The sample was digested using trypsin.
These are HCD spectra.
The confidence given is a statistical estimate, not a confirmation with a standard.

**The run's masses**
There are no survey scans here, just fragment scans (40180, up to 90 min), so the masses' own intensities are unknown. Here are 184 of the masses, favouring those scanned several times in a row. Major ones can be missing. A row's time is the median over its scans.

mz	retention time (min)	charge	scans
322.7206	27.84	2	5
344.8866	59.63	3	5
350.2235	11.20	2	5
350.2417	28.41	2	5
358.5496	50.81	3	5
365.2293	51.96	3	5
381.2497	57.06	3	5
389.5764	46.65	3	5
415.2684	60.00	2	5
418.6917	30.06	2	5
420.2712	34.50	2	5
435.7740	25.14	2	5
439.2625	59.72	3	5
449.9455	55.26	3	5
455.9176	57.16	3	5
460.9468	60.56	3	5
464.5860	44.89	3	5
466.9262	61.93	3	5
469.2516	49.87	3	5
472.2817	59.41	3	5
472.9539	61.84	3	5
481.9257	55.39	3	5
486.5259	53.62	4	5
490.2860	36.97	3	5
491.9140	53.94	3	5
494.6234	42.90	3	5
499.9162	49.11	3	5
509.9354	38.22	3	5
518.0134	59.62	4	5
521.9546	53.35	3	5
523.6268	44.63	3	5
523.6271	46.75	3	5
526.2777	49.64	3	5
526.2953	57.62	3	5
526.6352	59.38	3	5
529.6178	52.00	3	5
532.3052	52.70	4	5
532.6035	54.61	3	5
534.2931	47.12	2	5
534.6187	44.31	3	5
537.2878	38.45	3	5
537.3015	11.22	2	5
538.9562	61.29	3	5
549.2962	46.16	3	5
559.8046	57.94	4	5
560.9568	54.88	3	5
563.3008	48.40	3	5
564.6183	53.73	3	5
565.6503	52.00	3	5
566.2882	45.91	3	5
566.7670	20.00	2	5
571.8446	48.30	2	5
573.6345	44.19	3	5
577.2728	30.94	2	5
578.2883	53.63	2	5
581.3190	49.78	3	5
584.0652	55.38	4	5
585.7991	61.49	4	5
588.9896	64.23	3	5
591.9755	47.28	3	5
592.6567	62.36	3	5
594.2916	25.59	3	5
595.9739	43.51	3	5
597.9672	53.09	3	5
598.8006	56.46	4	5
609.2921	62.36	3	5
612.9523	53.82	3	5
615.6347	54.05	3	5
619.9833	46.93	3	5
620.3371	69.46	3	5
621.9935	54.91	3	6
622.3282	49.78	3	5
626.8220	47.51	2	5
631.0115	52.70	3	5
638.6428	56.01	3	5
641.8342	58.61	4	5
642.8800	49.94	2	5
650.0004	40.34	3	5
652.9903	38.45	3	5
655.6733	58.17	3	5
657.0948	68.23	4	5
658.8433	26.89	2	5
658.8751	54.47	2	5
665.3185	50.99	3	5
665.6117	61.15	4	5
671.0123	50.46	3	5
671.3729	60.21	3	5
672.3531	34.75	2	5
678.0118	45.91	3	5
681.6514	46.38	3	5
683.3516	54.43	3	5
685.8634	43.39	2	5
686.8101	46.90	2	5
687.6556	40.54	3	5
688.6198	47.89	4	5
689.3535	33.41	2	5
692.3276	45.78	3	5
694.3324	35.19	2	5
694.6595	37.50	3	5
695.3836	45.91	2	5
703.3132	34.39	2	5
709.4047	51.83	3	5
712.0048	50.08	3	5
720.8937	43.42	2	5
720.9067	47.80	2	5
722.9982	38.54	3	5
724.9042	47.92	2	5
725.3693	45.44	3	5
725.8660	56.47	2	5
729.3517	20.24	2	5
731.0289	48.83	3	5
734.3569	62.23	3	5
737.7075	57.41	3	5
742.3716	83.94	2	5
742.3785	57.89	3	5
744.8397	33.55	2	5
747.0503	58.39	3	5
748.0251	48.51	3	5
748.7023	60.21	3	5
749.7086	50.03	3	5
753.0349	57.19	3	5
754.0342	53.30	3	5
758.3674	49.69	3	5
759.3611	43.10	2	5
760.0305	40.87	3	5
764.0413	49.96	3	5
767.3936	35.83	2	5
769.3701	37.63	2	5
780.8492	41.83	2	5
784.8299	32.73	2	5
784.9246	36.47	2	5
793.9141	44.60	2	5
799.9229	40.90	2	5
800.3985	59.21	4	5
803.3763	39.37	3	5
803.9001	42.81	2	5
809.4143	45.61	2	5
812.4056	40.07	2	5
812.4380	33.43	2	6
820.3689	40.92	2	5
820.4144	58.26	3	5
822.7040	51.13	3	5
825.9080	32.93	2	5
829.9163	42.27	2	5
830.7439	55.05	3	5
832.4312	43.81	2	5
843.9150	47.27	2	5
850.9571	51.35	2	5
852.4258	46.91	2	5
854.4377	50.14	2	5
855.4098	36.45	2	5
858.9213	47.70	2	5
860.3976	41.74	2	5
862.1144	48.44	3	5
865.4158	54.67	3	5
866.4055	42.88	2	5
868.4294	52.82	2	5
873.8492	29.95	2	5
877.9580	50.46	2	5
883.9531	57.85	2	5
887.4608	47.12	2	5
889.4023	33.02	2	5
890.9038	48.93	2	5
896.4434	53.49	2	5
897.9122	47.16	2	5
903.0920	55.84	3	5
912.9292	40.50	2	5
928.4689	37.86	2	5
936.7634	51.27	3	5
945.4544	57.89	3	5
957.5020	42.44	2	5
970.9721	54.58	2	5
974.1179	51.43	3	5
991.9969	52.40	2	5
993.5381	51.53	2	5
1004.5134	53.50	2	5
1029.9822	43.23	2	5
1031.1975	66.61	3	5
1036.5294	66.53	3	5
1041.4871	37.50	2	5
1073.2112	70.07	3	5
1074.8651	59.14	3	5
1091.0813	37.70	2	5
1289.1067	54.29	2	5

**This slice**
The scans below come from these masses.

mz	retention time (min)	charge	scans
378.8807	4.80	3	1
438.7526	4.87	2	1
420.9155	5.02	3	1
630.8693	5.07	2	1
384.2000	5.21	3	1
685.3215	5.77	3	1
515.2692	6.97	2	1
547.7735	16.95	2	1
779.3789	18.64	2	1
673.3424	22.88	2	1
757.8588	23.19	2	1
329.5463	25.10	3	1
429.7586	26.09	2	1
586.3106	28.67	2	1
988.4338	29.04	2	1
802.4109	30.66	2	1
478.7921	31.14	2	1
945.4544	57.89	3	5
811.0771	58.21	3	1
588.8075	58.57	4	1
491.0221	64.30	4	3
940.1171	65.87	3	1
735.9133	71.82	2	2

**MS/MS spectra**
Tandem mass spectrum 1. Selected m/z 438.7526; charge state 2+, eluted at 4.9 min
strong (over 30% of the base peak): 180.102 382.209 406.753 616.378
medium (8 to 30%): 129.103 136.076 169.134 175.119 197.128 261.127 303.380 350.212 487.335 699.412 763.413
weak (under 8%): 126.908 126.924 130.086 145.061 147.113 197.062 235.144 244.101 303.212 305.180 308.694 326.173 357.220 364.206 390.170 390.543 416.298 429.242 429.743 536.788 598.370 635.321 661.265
Ranking: {"LM[Oxidation]EALKR": 0.98}
Fragment annotation:
| m/z | ion |
|---|---|
| 616.378 | y5 |
| 406.753 | precursor-CH4SO++ |
| 382.209 | y6++ |
| 487.335 | y4 |
| 699.412 | y6-CH4SO |
| 175.119 | y1 |
| 350.212 | y6-CH4SO++ |
| 197.128 | b2-CH4SO |
| 763.413 | y6 |
| 261.127 | b2 |
| 416.298 | y3 |
| 429.743 | precursor-H2O++ |
| 598.370 | y5-H2O |
| 303.212 | y2 |
| 390.170 | b3 |
| 326.173 | b3-CH4SO |
| 308.694 | y5++ |

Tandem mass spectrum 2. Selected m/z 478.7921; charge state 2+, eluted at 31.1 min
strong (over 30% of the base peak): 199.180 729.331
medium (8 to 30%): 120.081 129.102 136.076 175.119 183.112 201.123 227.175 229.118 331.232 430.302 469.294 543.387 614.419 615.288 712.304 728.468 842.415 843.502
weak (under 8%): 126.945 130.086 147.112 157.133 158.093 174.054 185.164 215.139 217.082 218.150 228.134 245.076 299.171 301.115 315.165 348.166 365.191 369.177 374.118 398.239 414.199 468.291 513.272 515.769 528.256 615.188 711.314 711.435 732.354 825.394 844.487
Ranking: {"LDNALVLAK": 0.99}
Fragment annotation:
| m/z | ion |
|---|---|
| 843.502 | y8 |
| 728.468 | y7 |
| 201.123 | a2 |
| 331.232 | y3 |
| 229.118 | b2 |
| 129.102 | y1-H2O |
| 430.302 | y4 |
| 543.387 | y5 |
| 614.419 | y6 |
| 218.150 | y2 |
| 147.112 | y1 |
| 299.171 | NAL internal |
| 398.239 | NALV internal |
| 414.199 | b4 |
| 301.115 | DNA internal |
| 711.435 | y7-NH3 |
| 130.086 | y1-NH3 |
| 315.165 | a3 |

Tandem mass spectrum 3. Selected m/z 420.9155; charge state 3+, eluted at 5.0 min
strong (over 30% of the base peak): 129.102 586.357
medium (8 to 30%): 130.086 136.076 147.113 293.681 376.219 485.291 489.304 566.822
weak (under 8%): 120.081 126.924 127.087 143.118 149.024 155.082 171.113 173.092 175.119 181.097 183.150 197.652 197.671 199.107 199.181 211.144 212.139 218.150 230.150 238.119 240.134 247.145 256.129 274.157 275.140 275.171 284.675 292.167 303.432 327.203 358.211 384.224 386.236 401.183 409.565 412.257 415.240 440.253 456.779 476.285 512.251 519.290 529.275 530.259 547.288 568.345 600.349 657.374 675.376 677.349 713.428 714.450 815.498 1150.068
Ranking: {"KYGPTKPLTGAK": 0.99}
Fragment annotation:
| m/z | ion |
|---|---|
| 129.102 | y1-H2O |
| 586.357 | y6 |
| 293.681 | y6++ |
| 485.291 | y10++ |
| 376.219 | y4 |
| 566.822 | y11++ |
| 136.076 | immonium Y |
| 147.113 | y1 |
| 489.304 | y5 |
| 130.086 | y1-NH3 |
| 183.150 | PL-CO internal |
| 456.779 | y9++ |
| 256.129 | GPT internal |
| 275.171 | y3 |
| 415.240 | precursor-NH3+++ |
| 547.288 | b5 |
| 155.082 | GP internal |
| 675.376 | b6 |
| 127.087 | GP-CO internal |
| 529.275 | b5-H2O |
| 440.253 | PLTGA internal |
| 327.203 | PTK internal |
| 568.345 | y6-H2O |
| 714.450 | y7 |
| 284.675 | y6-H2O++ |
| 171.113 | PT-CO internal |
| 815.498 | y8 |
| 211.144 | PL internal |
| 275.140 | b2-NH3 |
| 476.285 | y10-H2O++ |
| 212.139 | TK-H2O internal |
| 384.224 | GPTK internal |
| 230.150 | TK internal |
| 218.150 | y2 |
| 238.119 | GPT-H2O internal |
| 199.107 | PT internal |
| 292.167 | b2 |
| 519.290 | a5 |
| 358.211 | y4-H2O |
| 181.097 | PT-H2O internal |
| 657.374 | b6-H2O |
| 274.157 | b2-H2O |
| 530.259 | b5-NH3 |

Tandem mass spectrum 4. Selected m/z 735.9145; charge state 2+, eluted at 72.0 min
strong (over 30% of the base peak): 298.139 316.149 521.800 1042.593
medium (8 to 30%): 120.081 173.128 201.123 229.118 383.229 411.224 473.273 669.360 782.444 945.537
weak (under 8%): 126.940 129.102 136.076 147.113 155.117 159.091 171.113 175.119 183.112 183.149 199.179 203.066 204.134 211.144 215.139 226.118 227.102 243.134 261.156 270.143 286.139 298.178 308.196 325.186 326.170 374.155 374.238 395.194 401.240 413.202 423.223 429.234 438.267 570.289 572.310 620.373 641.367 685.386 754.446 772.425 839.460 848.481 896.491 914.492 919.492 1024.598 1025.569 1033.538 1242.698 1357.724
Ranking: {"IDSLPPIDFVLGGK": 0.99}
Fragment annotation:
| m/z | ion |
|---|---|
| 1042.593 | y10 |
| 521.800 | y10++ |
| 298.139 | b3-H2O |
| 316.149 | b3 |
| 229.118 | b2 |
| 945.537 | y9 |
| 120.081 | immonium F |
| 669.360 | PPIDFV internal |
| 201.123 | a2 |
| 411.224 | b4-H2O |
| 473.273 | y9++ |
| 401.240 | a4 |
| 423.223 | PPID internal |
| 620.373 | y6 |
| 326.170 | PID internal |
| 129.102 | y1-H2O |
| 261.156 | y3 |
| 183.149 | LP-CO internal |
| 374.238 | y4 |
| 308.196 | LPP internal |
| 147.113 | y1 |
| 203.066 | DS internal |
| 570.289 | PPIDF internal |
| 1242.698 | y12 |
| 211.144 | LP internal |
| 848.481 | y8 |
| 572.310 | PIDFV internal |
| 1025.569 | y10-NH3 |
| 413.202 | DSLP internal |
| 298.178 | SLP internal |
| 1357.724 | y13 |
| 429.234 | b4 |
| 204.134 | y2 |
| 171.113 | LG internal |
| 685.386 | PIDFVL internal |

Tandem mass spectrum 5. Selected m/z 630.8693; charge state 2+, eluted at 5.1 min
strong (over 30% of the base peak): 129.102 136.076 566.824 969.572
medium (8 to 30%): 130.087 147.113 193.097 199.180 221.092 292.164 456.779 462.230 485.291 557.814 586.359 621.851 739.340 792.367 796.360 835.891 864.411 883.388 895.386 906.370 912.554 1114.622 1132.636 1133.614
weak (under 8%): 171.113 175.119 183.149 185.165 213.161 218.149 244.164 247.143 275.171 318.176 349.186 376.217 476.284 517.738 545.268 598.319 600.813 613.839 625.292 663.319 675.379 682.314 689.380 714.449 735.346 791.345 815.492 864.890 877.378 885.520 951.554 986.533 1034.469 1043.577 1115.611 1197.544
The same neutral mass as scan 3, in a different charge state and at about the same time. The peaks in common include scan 3's y3, y4, y6, y7, y8, y9++, y10++ and y11++.
Ranking: {"KYGPTKPLTGAK": 0.99}
Fragment annotation:
| m/z | ion |
|---|---|
| 129.102 | y1-H2O |
| 969.572 | y10 |
| 136.076 | immonium Y |
| 566.824 | y11++ |
| 485.291 | y10++ |
| 1132.636 | y11 |
| 586.359 | y6 |
| 147.113 | y1 |
| 221.092 | YG internal |
| 912.554 | y9 |
| 1114.622 | b11 |
| 130.087 | y1-NH3 |
| 456.779 | y9++ |
| 292.164 | b2 |
| 193.097 | YG-CO internal |
| 557.814 | b11++ |
| 275.171 | y3 |
| 376.217 | y4 |
| 675.379 | b6 |
| 714.449 | y7 |
| 218.149 | y2 |
| 815.492 | y8 |
| 951.554 | y10-H2O |
| 349.186 | b3 |
| 476.284 | y10-H2O++ |
| 885.520 | b8 |
| 1043.577 | b10 |
| 1115.611 | y11-NH3 |

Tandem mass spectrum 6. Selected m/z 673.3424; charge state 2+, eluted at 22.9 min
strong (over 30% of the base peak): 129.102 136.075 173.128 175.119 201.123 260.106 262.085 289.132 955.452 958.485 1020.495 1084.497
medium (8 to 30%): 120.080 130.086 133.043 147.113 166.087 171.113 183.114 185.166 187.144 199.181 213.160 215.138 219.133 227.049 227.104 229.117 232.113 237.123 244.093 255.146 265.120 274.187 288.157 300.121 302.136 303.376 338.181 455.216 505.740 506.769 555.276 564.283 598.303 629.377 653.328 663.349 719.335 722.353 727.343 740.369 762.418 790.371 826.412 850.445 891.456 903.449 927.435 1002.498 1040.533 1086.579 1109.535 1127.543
Ranking: {"VC[Carbamidomethyl]KPPGGGSSLSLS": 0.85}
Fragment annotation:
| m/z | ion |
|---|---|
| 201.123 | y2-H2O |
| 260.106 | b2 |
| 958.485 | y11 |
| 1109.535 | b12-H2O |
| 1086.579 | y12 |
| 219.133 | y2 |
| 555.276 | b12-H2O++ |
| 133.043 | immonium C(cam) |
| 1127.543 | b12 |
| 288.157 | y3-H2O |
| 455.216 | b10-H2O++ |
| 232.113 | a2 |
| 927.435 | b10 |
| 564.283 | b12++ |

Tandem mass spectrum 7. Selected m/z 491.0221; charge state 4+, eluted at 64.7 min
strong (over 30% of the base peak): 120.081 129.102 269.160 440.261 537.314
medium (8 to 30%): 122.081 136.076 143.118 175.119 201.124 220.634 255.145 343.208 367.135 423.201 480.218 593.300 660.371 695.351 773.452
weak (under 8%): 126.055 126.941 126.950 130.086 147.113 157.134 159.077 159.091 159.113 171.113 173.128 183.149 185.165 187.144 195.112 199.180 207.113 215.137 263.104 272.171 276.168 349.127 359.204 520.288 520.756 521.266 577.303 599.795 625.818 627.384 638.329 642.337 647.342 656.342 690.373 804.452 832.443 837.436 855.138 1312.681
Ranking: {"DNHLLGKFDLTGIPPAPR": 0.99}
Fragment annotation:
| m/z | ion |
|---|---|
| 440.261 | y4 |
| 269.160 | y5++ |
| 537.314 | y5 |
| 120.081 | immonium F |
| 367.135 | b3 |
| 480.218 | b4 |
| 593.300 | b5 |
| 220.634 | y4++ |
| 143.118 | LG-CO internal |
| 175.119 | y1 |
| 343.208 | y3 |
| 255.145 | y2-NH3 |
| 656.342 | b12++ |
| 272.171 | y2 |
| 171.113 | LG internal |
| 577.303 | b10++ |
| 215.137 | LT internal |
| 276.168 | KF internal |
| 349.127 | b3-H2O |
| 520.288 | y5-NH3 |
| 520.756 | b9++ |
| 187.144 | LT-CO internal |
| 263.104 | FD internal |
| 195.112 | PP internal |
| 159.077 | TG internal |

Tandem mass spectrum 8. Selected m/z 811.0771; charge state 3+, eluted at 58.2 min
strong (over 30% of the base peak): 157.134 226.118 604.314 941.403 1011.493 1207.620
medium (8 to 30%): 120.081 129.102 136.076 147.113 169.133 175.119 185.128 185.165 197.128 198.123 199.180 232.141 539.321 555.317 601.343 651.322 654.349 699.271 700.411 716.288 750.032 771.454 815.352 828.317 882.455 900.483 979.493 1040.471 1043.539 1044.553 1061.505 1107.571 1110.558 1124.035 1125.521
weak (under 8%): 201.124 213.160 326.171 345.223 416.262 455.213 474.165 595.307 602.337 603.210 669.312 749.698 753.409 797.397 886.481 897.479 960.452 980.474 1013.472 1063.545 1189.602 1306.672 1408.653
Ranking: {"ALPQPNM[Oxidation]DELVPVEEVDKYTK": 0.95}
Fragment annotation:
| m/z | ion |
|---|---|
| 1207.620 | y10 |
| 604.314 | y10++ |
| 1011.493 | y8 |
| 226.118 | PQ internal |
| 157.134 | a2 |
| 136.076 | immonium Y |
| 169.133 | VP-CO internal |
| 129.102 | y1-H2O |
| 197.128 | VP internal |
| 1124.035 | y19++ |
| 716.288 | PNM[Oxidation]DEL internal |
| 539.321 | y4 |
| 750.032 | y19+++ M+1 |
| 185.165 | LV-CO internal |
| 882.455 | y7 |
| 185.128 | b2 |
| 147.113 | y1 |
| 1110.558 | y9 |
| 699.271 | PQPNM[Oxidation]D internal |
| 198.123 | PQ-CO internal |
| 654.349 | y5 |
| 1125.521 | b10 |
| 749.698 | y19+++ |
| 753.409 | y6 |
| 603.210 | PNM[Oxidation]DE internal |
| 326.171 | PVE internal |
| 455.213 | PVEE internal |
| 1189.602 | y10-H2O |
| 213.160 | LV internal |
| 474.165 | PNM[Oxidation]D internal |
| 1306.672 | y11 |
| 595.307 | y10-H2O++ |

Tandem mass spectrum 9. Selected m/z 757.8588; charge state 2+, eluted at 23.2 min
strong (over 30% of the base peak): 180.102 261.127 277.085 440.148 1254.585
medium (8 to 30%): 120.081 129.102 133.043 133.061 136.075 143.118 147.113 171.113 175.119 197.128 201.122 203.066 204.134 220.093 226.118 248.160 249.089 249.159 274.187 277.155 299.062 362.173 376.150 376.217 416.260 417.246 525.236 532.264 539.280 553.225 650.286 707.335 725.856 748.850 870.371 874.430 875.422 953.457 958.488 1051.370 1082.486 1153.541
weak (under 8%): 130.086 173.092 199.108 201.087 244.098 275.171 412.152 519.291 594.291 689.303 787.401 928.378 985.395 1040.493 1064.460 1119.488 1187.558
Ranking: {"TPEFSHDNPLETK": 0.99}
Fragment annotation:
| m/z | ion |
|---|---|
| 129.102 | y1-H2O |
| 147.113 | y1 |
| 248.160 | y2 |
| 171.113 | a2 |
| 120.081 | immonium F |
| 707.335 | y12++ |
| 748.850 | precursor-H2O++ |
| 199.108 | b2 |
| 1040.493 | y9 |
| 130.086 | y1-NH3 |
| 928.378 | b8 |
| 1187.558 | y10 |
| 594.291 | y10++ |

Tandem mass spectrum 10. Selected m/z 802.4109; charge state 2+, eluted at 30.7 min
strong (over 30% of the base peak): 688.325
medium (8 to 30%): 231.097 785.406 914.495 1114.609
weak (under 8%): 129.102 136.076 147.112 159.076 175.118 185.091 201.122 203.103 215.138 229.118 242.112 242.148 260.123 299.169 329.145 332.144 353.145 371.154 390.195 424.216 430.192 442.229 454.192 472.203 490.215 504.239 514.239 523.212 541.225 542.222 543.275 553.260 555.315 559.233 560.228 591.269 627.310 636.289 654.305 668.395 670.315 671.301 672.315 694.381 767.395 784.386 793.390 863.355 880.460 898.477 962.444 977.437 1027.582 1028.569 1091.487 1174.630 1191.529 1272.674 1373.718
Ranking: {"TETGTSILIPSNNEK": 0.99}
Fragment annotation:
| m/z | ion |
|---|---|
| 688.325 | y6 |
| 914.495 | y8 |
| 231.097 | b2 |
| 1114.609 | y10 |
| 785.406 | b8-H2O |
| 671.301 | y6-NH3 |
| 1027.582 | y9 |
| 672.315 | b7-H2O |
| 542.222 | PSNNE internal |
| 203.103 | a2 |
| 129.102 | y1-H2O |
| 670.315 | y6-H2O |
| 1272.674 | y12 |
| 559.233 | b6-H2O |
| 201.122 | SI internal |
| 472.203 | b5-H2O |
| 591.269 | y5 |
| 1373.718 | y13 |
| 147.112 | y1 |
| 784.386 | y7-NH3 |
| 371.154 | b4-H2O |
| 260.123 | TGT internal |
| 898.477 | b9-H2O |
| 504.239 | y4 |
| 242.112 | TGT-H2O internal |
| 332.144 | b3 |
| 159.076 | TG internal |
| 185.091 | PS internal |
| 390.195 | y3 |
| 490.215 | b5 |

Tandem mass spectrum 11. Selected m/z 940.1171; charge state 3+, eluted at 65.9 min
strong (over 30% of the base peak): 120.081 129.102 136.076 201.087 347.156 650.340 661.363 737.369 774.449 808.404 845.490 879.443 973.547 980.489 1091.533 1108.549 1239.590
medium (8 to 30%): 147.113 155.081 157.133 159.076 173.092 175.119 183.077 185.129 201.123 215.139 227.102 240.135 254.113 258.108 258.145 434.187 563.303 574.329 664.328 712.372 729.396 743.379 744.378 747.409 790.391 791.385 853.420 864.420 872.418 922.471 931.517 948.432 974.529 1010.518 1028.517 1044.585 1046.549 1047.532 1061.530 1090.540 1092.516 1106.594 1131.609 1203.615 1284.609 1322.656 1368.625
Ranking: {"EKLNYVALDFEQEMQTAASSSSLEK": 0.99}
Fragment annotation:
| m/z | ion |
|---|---|
| 980.489 | y10 |
| 808.404 | y8 |
| 879.443 | y9 |
| 737.369 | y7 |
| 120.081 | immonium F |
| 129.102 | y1-H2O |
| 1108.549 | y11 |
| 136.076 | immonium Y |
| 1091.533 | y11-NH3 |
| 1239.590 | y12 |
| 650.340 | y6 |
| 147.113 | y1 |
| 931.517 | b8 |
| 1046.549 | b9 |
| 173.092 | TA internal |
| 258.108 | EQ internal |
| 747.409 | b6 |
| 729.396 | b6-H2O |
| 1368.625 | y13 |
| 201.123 | SL internal |
| 185.129 | AL internal |
| 790.391 | b13++ |
| 1322.656 | b11 |
| 240.135 | b2-H2O |
| 1090.540 | y11-H2O |
| 258.145 | b2 |
| 159.076 | AS internal |
| 157.133 | AL-CO internal |
| 791.385 | y8-NH3 |
| 563.303 | y5 |
| 155.081 | TA-H2O internal |

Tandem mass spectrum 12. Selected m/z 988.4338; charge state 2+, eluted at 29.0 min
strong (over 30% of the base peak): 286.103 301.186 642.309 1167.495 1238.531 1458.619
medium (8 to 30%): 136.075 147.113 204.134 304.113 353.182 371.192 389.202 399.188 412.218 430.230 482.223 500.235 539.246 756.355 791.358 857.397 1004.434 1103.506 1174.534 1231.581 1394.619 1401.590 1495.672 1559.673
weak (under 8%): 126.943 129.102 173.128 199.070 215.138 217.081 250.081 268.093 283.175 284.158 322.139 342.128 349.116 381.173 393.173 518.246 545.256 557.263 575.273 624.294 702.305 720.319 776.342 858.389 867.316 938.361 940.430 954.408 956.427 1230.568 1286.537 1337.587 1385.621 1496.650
Ranking: {"ESSITGYAYM[Oxidation]TNPDEPGK": 0.99}
Fragment annotation:
| m/z | ion |
|---|---|
| 301.186 | y3 |
| 642.309 | y6 |
| 1238.531 | y11 |
| 1167.495 | y10 |
| 286.103 | b3-H2O |
| 1458.619 | y13 |
| 1559.673 | y14 |
| 1004.434 | y9 |
| 857.397 | y8 |
| 1174.534 | y11-CH4SO |
| 756.355 | y7 |
| 500.235 | b5-H2O |
| 1495.672 | y14-CH4SO |
| 1394.619 | y13-CH4SO |
| 399.188 | b4-H2O |
| 412.218 | y4-H2O |
| 1103.506 | y10-CH4SO |
| 304.113 | b3 |
| 430.230 | y4 |
| 1401.590 | y12 |
| 204.134 | y2 |
| 136.075 | immonium Y |
| 389.202 | SSIT internal |
| 147.113 | y1 |
| 791.358 | b8-H2O |
| 720.319 | b7-H2O |
| 940.430 | y9-CH4SO |
| 129.102 | y1-H2O |
| 557.263 | b6-H2O |
| 215.138 | IT internal |
| 322.139 | TGY internal |
| 342.128 | PDE internal |
| 624.294 | y6-H2O |
| 199.070 | b2-H2O |
| 575.273 | b6 |
| 283.175 | y3-H2O |
| 545.256 | y5 |
| 217.081 | b2 |
| 956.427 | precursor-CH4SO++ |
| 284.158 | y3-NH3 |
| 518.246 | b5 |
| 393.173 | TGYA internal |
| 954.408 | b9-H2O |

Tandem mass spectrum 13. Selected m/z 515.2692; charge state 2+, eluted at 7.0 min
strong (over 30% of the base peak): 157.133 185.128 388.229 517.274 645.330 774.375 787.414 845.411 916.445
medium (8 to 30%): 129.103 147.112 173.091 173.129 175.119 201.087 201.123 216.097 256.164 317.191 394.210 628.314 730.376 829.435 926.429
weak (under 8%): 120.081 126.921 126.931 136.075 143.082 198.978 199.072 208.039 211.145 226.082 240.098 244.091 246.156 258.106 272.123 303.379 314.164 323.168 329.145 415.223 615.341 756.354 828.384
Ranking: {"LAAEQEAAAR": 0.99}
Fragment annotation:
| m/z | ion |
|---|---|
| 845.411 | y8 |
| 185.128 | b2 |
| 645.330 | y6 |
| 157.133 | a2 |
| 774.375 | y7 |
| 916.445 | y9 |
| 517.274 | y5 |
| 388.229 | y4 |
| 256.164 | b3 |
| 201.087 | AE internal |
| 173.091 | AE-CO internal |
| 175.119 | y1 |
| 317.191 | y3 |
| 246.156 | y2 |
| 314.164 | y6-H2O++ |
| 329.145 | AEQ internal |
| 756.354 | y7-H2O |
| 272.123 | AAE internal |
| 323.168 | y6++ |
| 828.384 | y8-NH3 |
| 258.106 | EQ internal |
| 143.082 | AA internal |
| 240.098 | EQ-H2O internal |

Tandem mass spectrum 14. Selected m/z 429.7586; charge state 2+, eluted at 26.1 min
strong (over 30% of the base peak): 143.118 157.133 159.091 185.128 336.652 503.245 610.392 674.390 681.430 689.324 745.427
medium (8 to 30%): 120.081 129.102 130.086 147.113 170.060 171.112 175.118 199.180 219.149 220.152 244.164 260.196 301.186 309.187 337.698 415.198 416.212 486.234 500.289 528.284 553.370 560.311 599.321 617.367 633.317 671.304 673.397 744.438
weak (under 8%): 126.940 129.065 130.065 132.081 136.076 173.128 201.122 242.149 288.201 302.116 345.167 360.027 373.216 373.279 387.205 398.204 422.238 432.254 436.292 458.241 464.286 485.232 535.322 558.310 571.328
Ranking: {"LAGPM[Oxidation]LIK": 0.99}
Fragment annotation:
| m/z | ion |
|---|---|
| 157.133 | a2 |
| 674.390 | y6 |
| 745.427 | y7 |
| 610.392 | y6-CH4SO |
| 185.128 | b2 |
| 681.430 | y7-CH4SO |
| 147.113 | y1 |
| 337.698 | y6++ |
| 129.102 | y1-H2O |
| 415.198 | GPM[Oxidation]L internal |
| 130.086 | y1-NH3 |
| 617.367 | y5 |
| 599.321 | b6 |
| 553.370 | y5-CH4SO |
| 486.234 | b5 |
| 309.187 | y5++ |
| 260.196 | y2 |
| 302.116 | GPM[Oxidation] internal |
| 373.216 | y7++ |
| 373.279 | y3 |
| 571.328 | a6 |
| 458.241 | a5 |
| 422.238 | b5-CH4SO |
| 242.149 | b3 |
| 535.322 | b6-CH4SO |

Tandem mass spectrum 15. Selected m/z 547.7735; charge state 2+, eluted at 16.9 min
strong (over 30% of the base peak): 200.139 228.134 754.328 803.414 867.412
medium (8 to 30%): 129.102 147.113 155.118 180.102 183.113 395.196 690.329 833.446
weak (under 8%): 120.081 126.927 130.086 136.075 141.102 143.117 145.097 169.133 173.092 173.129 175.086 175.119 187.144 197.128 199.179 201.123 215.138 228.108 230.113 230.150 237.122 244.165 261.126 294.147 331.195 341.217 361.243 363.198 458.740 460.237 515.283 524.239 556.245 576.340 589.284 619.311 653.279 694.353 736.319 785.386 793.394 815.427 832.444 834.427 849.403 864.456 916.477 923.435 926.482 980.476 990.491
Ranking: {"NIITEETM[Oxidation]K": 0.99}
Fragment annotation:
| m/z | ion |
|---|---|
| 200.139 | a2 |
| 867.412 | y7 |
| 228.134 | b2 |
| 803.414 | y7-CH4SO |
| 754.328 | y6 |
| 690.329 | y6-CH4SO |
| 129.102 | y1-H2O |
| 147.113 | y1 |
| 395.196 | y3 |
| 341.217 | b3 |
| 653.279 | y5 |
| 294.147 | y2 |
| 524.239 | y4 |
| 849.403 | y7-H2O |
| 215.138 | IT internal |
| 130.086 | y1-NH3 |
| 197.128 | IT-H2O internal |
| 589.284 | y5-CH4SO |
| 331.195 | y3-CH4SO |
| 736.319 | y6-H2O |
| 460.237 | y4-CH4SO |
| 187.144 | IT-CO internal |
| 230.150 | y2-CH4SO |

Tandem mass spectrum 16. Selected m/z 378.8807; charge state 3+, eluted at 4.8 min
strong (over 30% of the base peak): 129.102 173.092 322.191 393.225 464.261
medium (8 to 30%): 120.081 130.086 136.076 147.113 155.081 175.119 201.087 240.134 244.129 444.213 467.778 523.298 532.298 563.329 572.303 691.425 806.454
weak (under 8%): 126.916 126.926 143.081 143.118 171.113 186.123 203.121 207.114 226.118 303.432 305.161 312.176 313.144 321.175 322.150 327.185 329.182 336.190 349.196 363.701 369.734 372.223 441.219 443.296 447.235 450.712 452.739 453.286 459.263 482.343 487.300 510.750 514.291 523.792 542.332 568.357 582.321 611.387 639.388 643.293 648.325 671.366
Ranking: {"AEKDKVAAFR": 0.99}
Fragment annotation:
| m/z | ion |
|---|---|
| 464.261 | y4 |
| 322.191 | y2 |
| 393.225 | y3 |
| 173.092 | a2 |
| 175.119 | y1 |
| 467.778 | y8++ |
| 563.329 | y5 |
| 806.454 | y7 |
| 201.087 | b2 |
| 532.298 | y9++ |
| 444.213 | b4 |
| 523.298 | y9-H2O++ |
| 691.425 | y6 |
| 120.081 | immonium F |
| 244.129 | KD internal |
| 572.303 | b5 |
| 327.185 | b6-H2O++ |
| 336.190 | b6++ |
| 305.161 | y2-NH3 |
| 143.118 | VA-CO internal |
| 372.223 | KDK internal |
| 171.113 | VA internal |
| 447.235 | y4-NH3 |
| 329.182 | b3 |
| 523.792 | y9-NH3++ |
| 459.263 | y8-NH3++ |
| 143.081 | AA internal |
| 671.366 | b6 |

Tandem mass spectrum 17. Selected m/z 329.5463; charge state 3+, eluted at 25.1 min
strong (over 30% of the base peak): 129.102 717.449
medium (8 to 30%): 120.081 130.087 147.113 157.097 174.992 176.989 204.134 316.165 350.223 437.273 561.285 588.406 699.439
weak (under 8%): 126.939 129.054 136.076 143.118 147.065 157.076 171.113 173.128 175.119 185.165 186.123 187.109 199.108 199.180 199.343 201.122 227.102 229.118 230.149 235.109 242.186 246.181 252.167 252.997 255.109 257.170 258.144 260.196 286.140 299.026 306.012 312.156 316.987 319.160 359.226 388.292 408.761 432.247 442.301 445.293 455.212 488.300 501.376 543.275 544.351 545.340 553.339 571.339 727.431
Ranking: {"LGVESLKLK": 0.50, "LGVESIKLK": 0.50}
The I/L forms fit the peaks equally well.
Fragment annotation (best match):
| m/z | ion |
|---|---|
| 129.102 | y1-H2O |
| 717.449 | y6 |
| 588.406 | y5 |
| 147.113 | y1 |
| 350.223 | y6-H2O++ |
| 130.087 | y1-NH3 |
| 699.439 | y6-H2O |
| 437.273 | y8++ |
| 388.292 | y3 |
| 260.196 | y2 |
| 143.118 | a2 |
| 171.113 | b2 |
| 359.226 | y6++ |
| 242.186 | a3 |
| 501.376 | y4 |
| 442.301 | SLKL internal |
| 286.140 | GVE internal |
| 408.761 | y7++ |
| 727.431 | b7 |
| 252.167 | b3-H2O |

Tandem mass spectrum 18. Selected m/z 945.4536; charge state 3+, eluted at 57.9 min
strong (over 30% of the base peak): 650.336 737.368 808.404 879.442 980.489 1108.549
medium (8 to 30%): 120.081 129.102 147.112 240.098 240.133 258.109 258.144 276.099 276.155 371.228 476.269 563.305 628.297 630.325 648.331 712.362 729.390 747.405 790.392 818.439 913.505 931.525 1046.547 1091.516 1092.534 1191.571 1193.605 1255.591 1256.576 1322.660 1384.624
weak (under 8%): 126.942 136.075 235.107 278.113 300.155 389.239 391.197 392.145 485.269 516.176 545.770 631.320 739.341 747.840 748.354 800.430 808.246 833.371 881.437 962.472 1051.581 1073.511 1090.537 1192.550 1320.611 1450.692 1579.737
Relative to scan 11, the neutral mass is about 16.01 Da heavier. Recurring here: scan 11's y1, y5, y6, y7, y8, y9, y10 and y11. Shifted by that mass: that scan's y12 to 1255.591, y13 to 1384.624.
Ranking: {"EKLNYVALDFEQEM[Oxidation]QTAASSSSLEK": 0.99}
Fragment annotation:
| m/z | ion |
|---|---|
| 879.442 | y9 |
| 980.489 | y10 |
| 808.404 | y8 |
| 737.368 | y7 |
| 1108.549 | y11 |
| 650.336 | y6 |
| 1255.591 | y12 |
| 747.405 | b6 |
| 931.525 | b8 |
| 1091.516 | y11-NH3 |
| 129.102 | y1-H2O |
| 120.081 | immonium F |
| 240.133 | b2-H2O |
| 1046.547 | b9 |
| 1322.660 | b11 |
| 563.305 | y5 |
| 1384.624 | y13 |
| 276.155 | y2 |
| 258.144 | b2 |
| 729.390 | b6-H2O |
| 147.112 | y1 |
| 476.269 | y4 |
| 818.439 | b7 |
| 790.392 | b13++ |
| 276.099 | M[Oxidation]Q internal |
| 628.297 | y12++ |
| 913.505 | b8-H2O |
| 258.109 | EQ internal |
| 630.325 | b5-H2O |
| 648.331 | b5 |
| 371.228 | b3 |
| 240.098 | EQ-H2O internal |
| 1193.605 | b10 |
| 136.075 | immonium Y |
| 391.197 | LNY internal |
| 389.239 | y3 |
| 545.770 | y11-H2O++ |
| 800.430 | b7-H2O |
| 300.155 | ALD internal |
| 392.145 | DFE internal |
| 747.840 | y14-H2O++ |
| 485.269 | b4 |
| 1090.537 | y11-H2O |
| 278.113 | NY internal |
| 962.472 | y10-H2O |

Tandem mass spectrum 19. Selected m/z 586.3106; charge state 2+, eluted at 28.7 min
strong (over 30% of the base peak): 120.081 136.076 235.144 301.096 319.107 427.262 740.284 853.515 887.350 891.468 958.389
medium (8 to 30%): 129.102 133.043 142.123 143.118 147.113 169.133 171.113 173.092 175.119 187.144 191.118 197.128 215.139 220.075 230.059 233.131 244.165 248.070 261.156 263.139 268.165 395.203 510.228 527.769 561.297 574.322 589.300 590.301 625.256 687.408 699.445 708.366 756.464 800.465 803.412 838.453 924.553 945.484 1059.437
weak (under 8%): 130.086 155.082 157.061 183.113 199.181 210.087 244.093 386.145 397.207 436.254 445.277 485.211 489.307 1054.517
Ranking: {"C[Carbamidomethyl]SAPGPIASLAK": 0.99}
Fragment annotation:
| m/z | ion |
|---|---|
| 853.515 | y9 |
| 301.096 | b3-H2O |
| 319.107 | b3 |
| 427.262 | y9++ |
| 129.102 | y1-H2O |
| 248.070 | b2 |
| 756.464 | y8 |
| 924.553 | y10 |
| 147.113 | y1 |
| 230.059 | b2-H2O |
| 268.165 | GPI internal |
| 133.043 | a1 |
| 220.075 | a2 |
| 699.445 | y7 |
| 436.254 | PGPIA internal |
| 489.307 | y5 |
| 130.086 | y1-NH3 |

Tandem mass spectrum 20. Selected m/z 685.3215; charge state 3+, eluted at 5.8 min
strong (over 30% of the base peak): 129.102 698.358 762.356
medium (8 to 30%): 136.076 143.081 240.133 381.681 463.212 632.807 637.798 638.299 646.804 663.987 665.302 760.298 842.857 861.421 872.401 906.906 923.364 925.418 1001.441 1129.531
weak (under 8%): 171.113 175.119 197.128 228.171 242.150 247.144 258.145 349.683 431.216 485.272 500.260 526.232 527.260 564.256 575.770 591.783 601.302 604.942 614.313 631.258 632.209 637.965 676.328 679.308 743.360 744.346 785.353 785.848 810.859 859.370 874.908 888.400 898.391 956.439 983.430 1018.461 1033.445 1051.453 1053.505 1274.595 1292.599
Ranking: {"AAVKDEEEEKYPTQM[Oxidation]NR": 0.99}
Fragment annotation:
| m/z | ion |
|---|---|
| 762.356 | y6 |
| 698.358 | y6-CH4SO |
| 925.418 | y7 |
| 381.681 | y6++ |
| 1001.441 | b9 |
| 646.804 | b11++ |
| 842.857 | y13++ |
| 136.076 | immonium Y |
| 906.906 | y14++ |
| 861.421 | y7-CH4SO |
| 638.299 | y15+++ M+1 |
| 663.987 | precursor-CH4SO+++ |
| 637.798 | b11-H2O++ |
| 240.133 | EK-H2O internal |
| 1129.531 | b10 |
| 143.081 | b2 |
| 665.302 | y5 |
| 463.212 | y7++ |
| 872.401 | b8 |
| 604.942 | y14+++ |
| 637.965 | y15+++ |
| 228.171 | VK internal |
| 743.360 | b7 |
| 810.859 | y13-CH4SO++ |
| 874.908 | y14-CH4SO++ |
| 349.683 | y6-CH4SO++ |
| 564.256 | y4 |
| 956.439 | y15++ |
| 175.119 | y1 |
| 242.150 | b3 |
| 1292.599 | b11 |
| 744.346 | y6-H2O |
| 614.313 | b6 |
| 485.272 | b5 |
| 601.302 | y5-CH4SO |
| 983.430 | b9-H2O |
| 1274.595 | b11-H2O |
| 898.391 | y14-NH3++ |
| 527.260 | y8++ |
| 591.783 | y9++ |
| 785.848 | y12++ M+1 |
| 1053.505 | y8 |
| 258.145 | EK internal |
| 431.216 | y7-CH4SO++ |
| 785.353 | y12++ |
| 500.260 | y4-CH4SO |
| 171.113 | AV internal |

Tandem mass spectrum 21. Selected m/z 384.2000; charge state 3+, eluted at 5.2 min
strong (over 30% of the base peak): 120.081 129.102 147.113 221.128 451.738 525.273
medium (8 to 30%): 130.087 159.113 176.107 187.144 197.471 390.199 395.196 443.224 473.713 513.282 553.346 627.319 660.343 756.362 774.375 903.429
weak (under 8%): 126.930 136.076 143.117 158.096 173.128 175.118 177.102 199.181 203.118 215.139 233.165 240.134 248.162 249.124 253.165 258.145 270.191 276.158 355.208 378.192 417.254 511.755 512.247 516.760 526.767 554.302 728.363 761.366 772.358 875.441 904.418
Ranking: {"TFIRQDNEK": 0.95}
Fragment annotation:
| m/z | ion |
|---|---|
| 451.738 | y7++ |
| 221.128 | a2 |
| 129.102 | y1-H2O |
| 525.273 | y8++ |
| 120.081 | immonium F |
| 147.113 | y1 |
| 130.087 | y1-NH3 |
| 513.282 | IRQD internal |
| 443.224 | y7-NH3++ |
| 390.199 | y3 |
| 395.196 | y6++ |
| 258.145 | y2-H2O |
| 516.760 | y8-NH3++ |
| 249.124 | b2 |
| 875.441 | b7 |
| 378.192 | precursor-H2O+++ |
| 772.358 | y6-NH3 |
| 276.158 | y2 |
| 270.191 | IR internal |

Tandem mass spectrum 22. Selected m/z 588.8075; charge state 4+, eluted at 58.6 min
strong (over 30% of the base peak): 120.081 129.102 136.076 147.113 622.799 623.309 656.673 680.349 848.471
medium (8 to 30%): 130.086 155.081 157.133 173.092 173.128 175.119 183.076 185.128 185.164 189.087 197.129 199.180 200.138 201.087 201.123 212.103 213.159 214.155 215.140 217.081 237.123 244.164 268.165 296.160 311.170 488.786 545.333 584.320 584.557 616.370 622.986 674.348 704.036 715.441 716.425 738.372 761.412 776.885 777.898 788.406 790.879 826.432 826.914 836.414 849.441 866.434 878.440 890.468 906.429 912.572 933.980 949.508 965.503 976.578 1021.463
Ranking: {"EAIATSEEVGRDLEHVEVLQK": 0.99}
Fragment annotation:
| m/z | ion |
|---|---|
| 129.102 | y1-H2O |
| 147.113 | y1 |
| 656.673 | y17+++ |
| 680.349 | y18+++ |
| 173.092 | a2 |
| 296.160 | b3-H2O |
| 130.086 | y1-NH3 |
| 622.986 | y16+++ |
| 201.087 | b2 |
| 933.980 | y16++ |
| 890.468 | y15++ |
| 183.076 | b2-H2O |
| 715.441 | y6 |
| 616.370 | y5 |
| 244.164 | y4++ |
| 761.412 | y13++ |
| 584.557 | precursor-NH3++++ |

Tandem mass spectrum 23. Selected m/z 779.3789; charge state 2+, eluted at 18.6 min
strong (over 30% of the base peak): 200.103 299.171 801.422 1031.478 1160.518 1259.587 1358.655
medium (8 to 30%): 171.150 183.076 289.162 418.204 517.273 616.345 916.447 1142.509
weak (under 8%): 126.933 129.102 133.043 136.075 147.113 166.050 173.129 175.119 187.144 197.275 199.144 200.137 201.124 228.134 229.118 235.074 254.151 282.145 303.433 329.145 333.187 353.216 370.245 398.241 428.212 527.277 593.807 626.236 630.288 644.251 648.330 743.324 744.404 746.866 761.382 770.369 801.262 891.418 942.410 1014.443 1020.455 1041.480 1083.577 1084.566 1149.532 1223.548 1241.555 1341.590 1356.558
Ranking: {"AQVVEDDGQVVENR": 0.99}
Fragment annotation:
| m/z | ion |
|---|---|
| 200.103 | b2 |
| 1160.518 | y10 |
| 1259.587 | y11 |
| 299.171 | b3 |
| 1031.478 | y9 |
| 1358.655 | y12 |
| 801.422 | y7 |
| 517.273 | y4 |
| 916.447 | y8 |
| 418.204 | y3 |
| 183.076 | b2-NH3 |
| 616.345 | y5 |
| 289.162 | y2 |
| 1142.509 | y10-H2O |
| 171.150 | VV-CO internal |
| 398.241 | b4 |
| 175.119 | y1 |
| 199.144 | VV internal |
| 744.404 | y6 |
| 201.124 | VE-CO internal |
| 229.118 | VE internal |
| 370.245 | a4 |
| 770.369 | precursor-H2O++ |
| 228.134 | QV internal |
| 527.277 | b5 |
| 282.145 | b3-NH3 |
| 942.410 | b9 |
| 1041.480 | b10 |
| 1014.443 | y9-NH3 |

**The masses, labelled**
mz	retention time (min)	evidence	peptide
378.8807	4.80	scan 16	AEKDKVAAFR
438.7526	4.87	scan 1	LM[Oxidation]EALKR
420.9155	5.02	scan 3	KYGPTKPLTGAK
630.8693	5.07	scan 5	KYGPTKPLTGAK
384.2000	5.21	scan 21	TFIRQDNEK
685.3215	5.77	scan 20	AAVKDEEEEKYPTQM[Oxidation]NR
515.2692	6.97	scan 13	LAAEQEAAAR
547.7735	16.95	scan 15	NIITEETM[Oxidation]K
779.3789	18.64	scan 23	AQVVEDDGQVVENR
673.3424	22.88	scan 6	VC[Carbamidomethyl]KPPGGGSSLSLS
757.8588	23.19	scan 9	TPEFSHDNPLETK
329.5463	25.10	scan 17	LGVESLKLK (I or L uncertain)
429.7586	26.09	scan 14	LAGPM[Oxidation]LIK
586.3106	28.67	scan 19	C[Carbamidomethyl]SAPGPIASLAK
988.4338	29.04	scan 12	ESSITGYAYM[Oxidation]TNPDEPGK
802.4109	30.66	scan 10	TETGTSILIPSNNEK
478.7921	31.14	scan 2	LDNALVLAK
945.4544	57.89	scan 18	EKLNYVALDFEQEM[Oxidation]QTAASSSSLEK
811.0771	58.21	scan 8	ALPQPNM[Oxidation]DELVPVEEVDKYTK
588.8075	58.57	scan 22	EAIATSEEVGRDLEHVEVLQK
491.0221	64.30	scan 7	DNHLLGKFDLTGIPPAPR
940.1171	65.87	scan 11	EKLNYVALDFEQEMQTAASSSSLEK
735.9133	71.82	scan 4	IDSLPPIDFVLGGK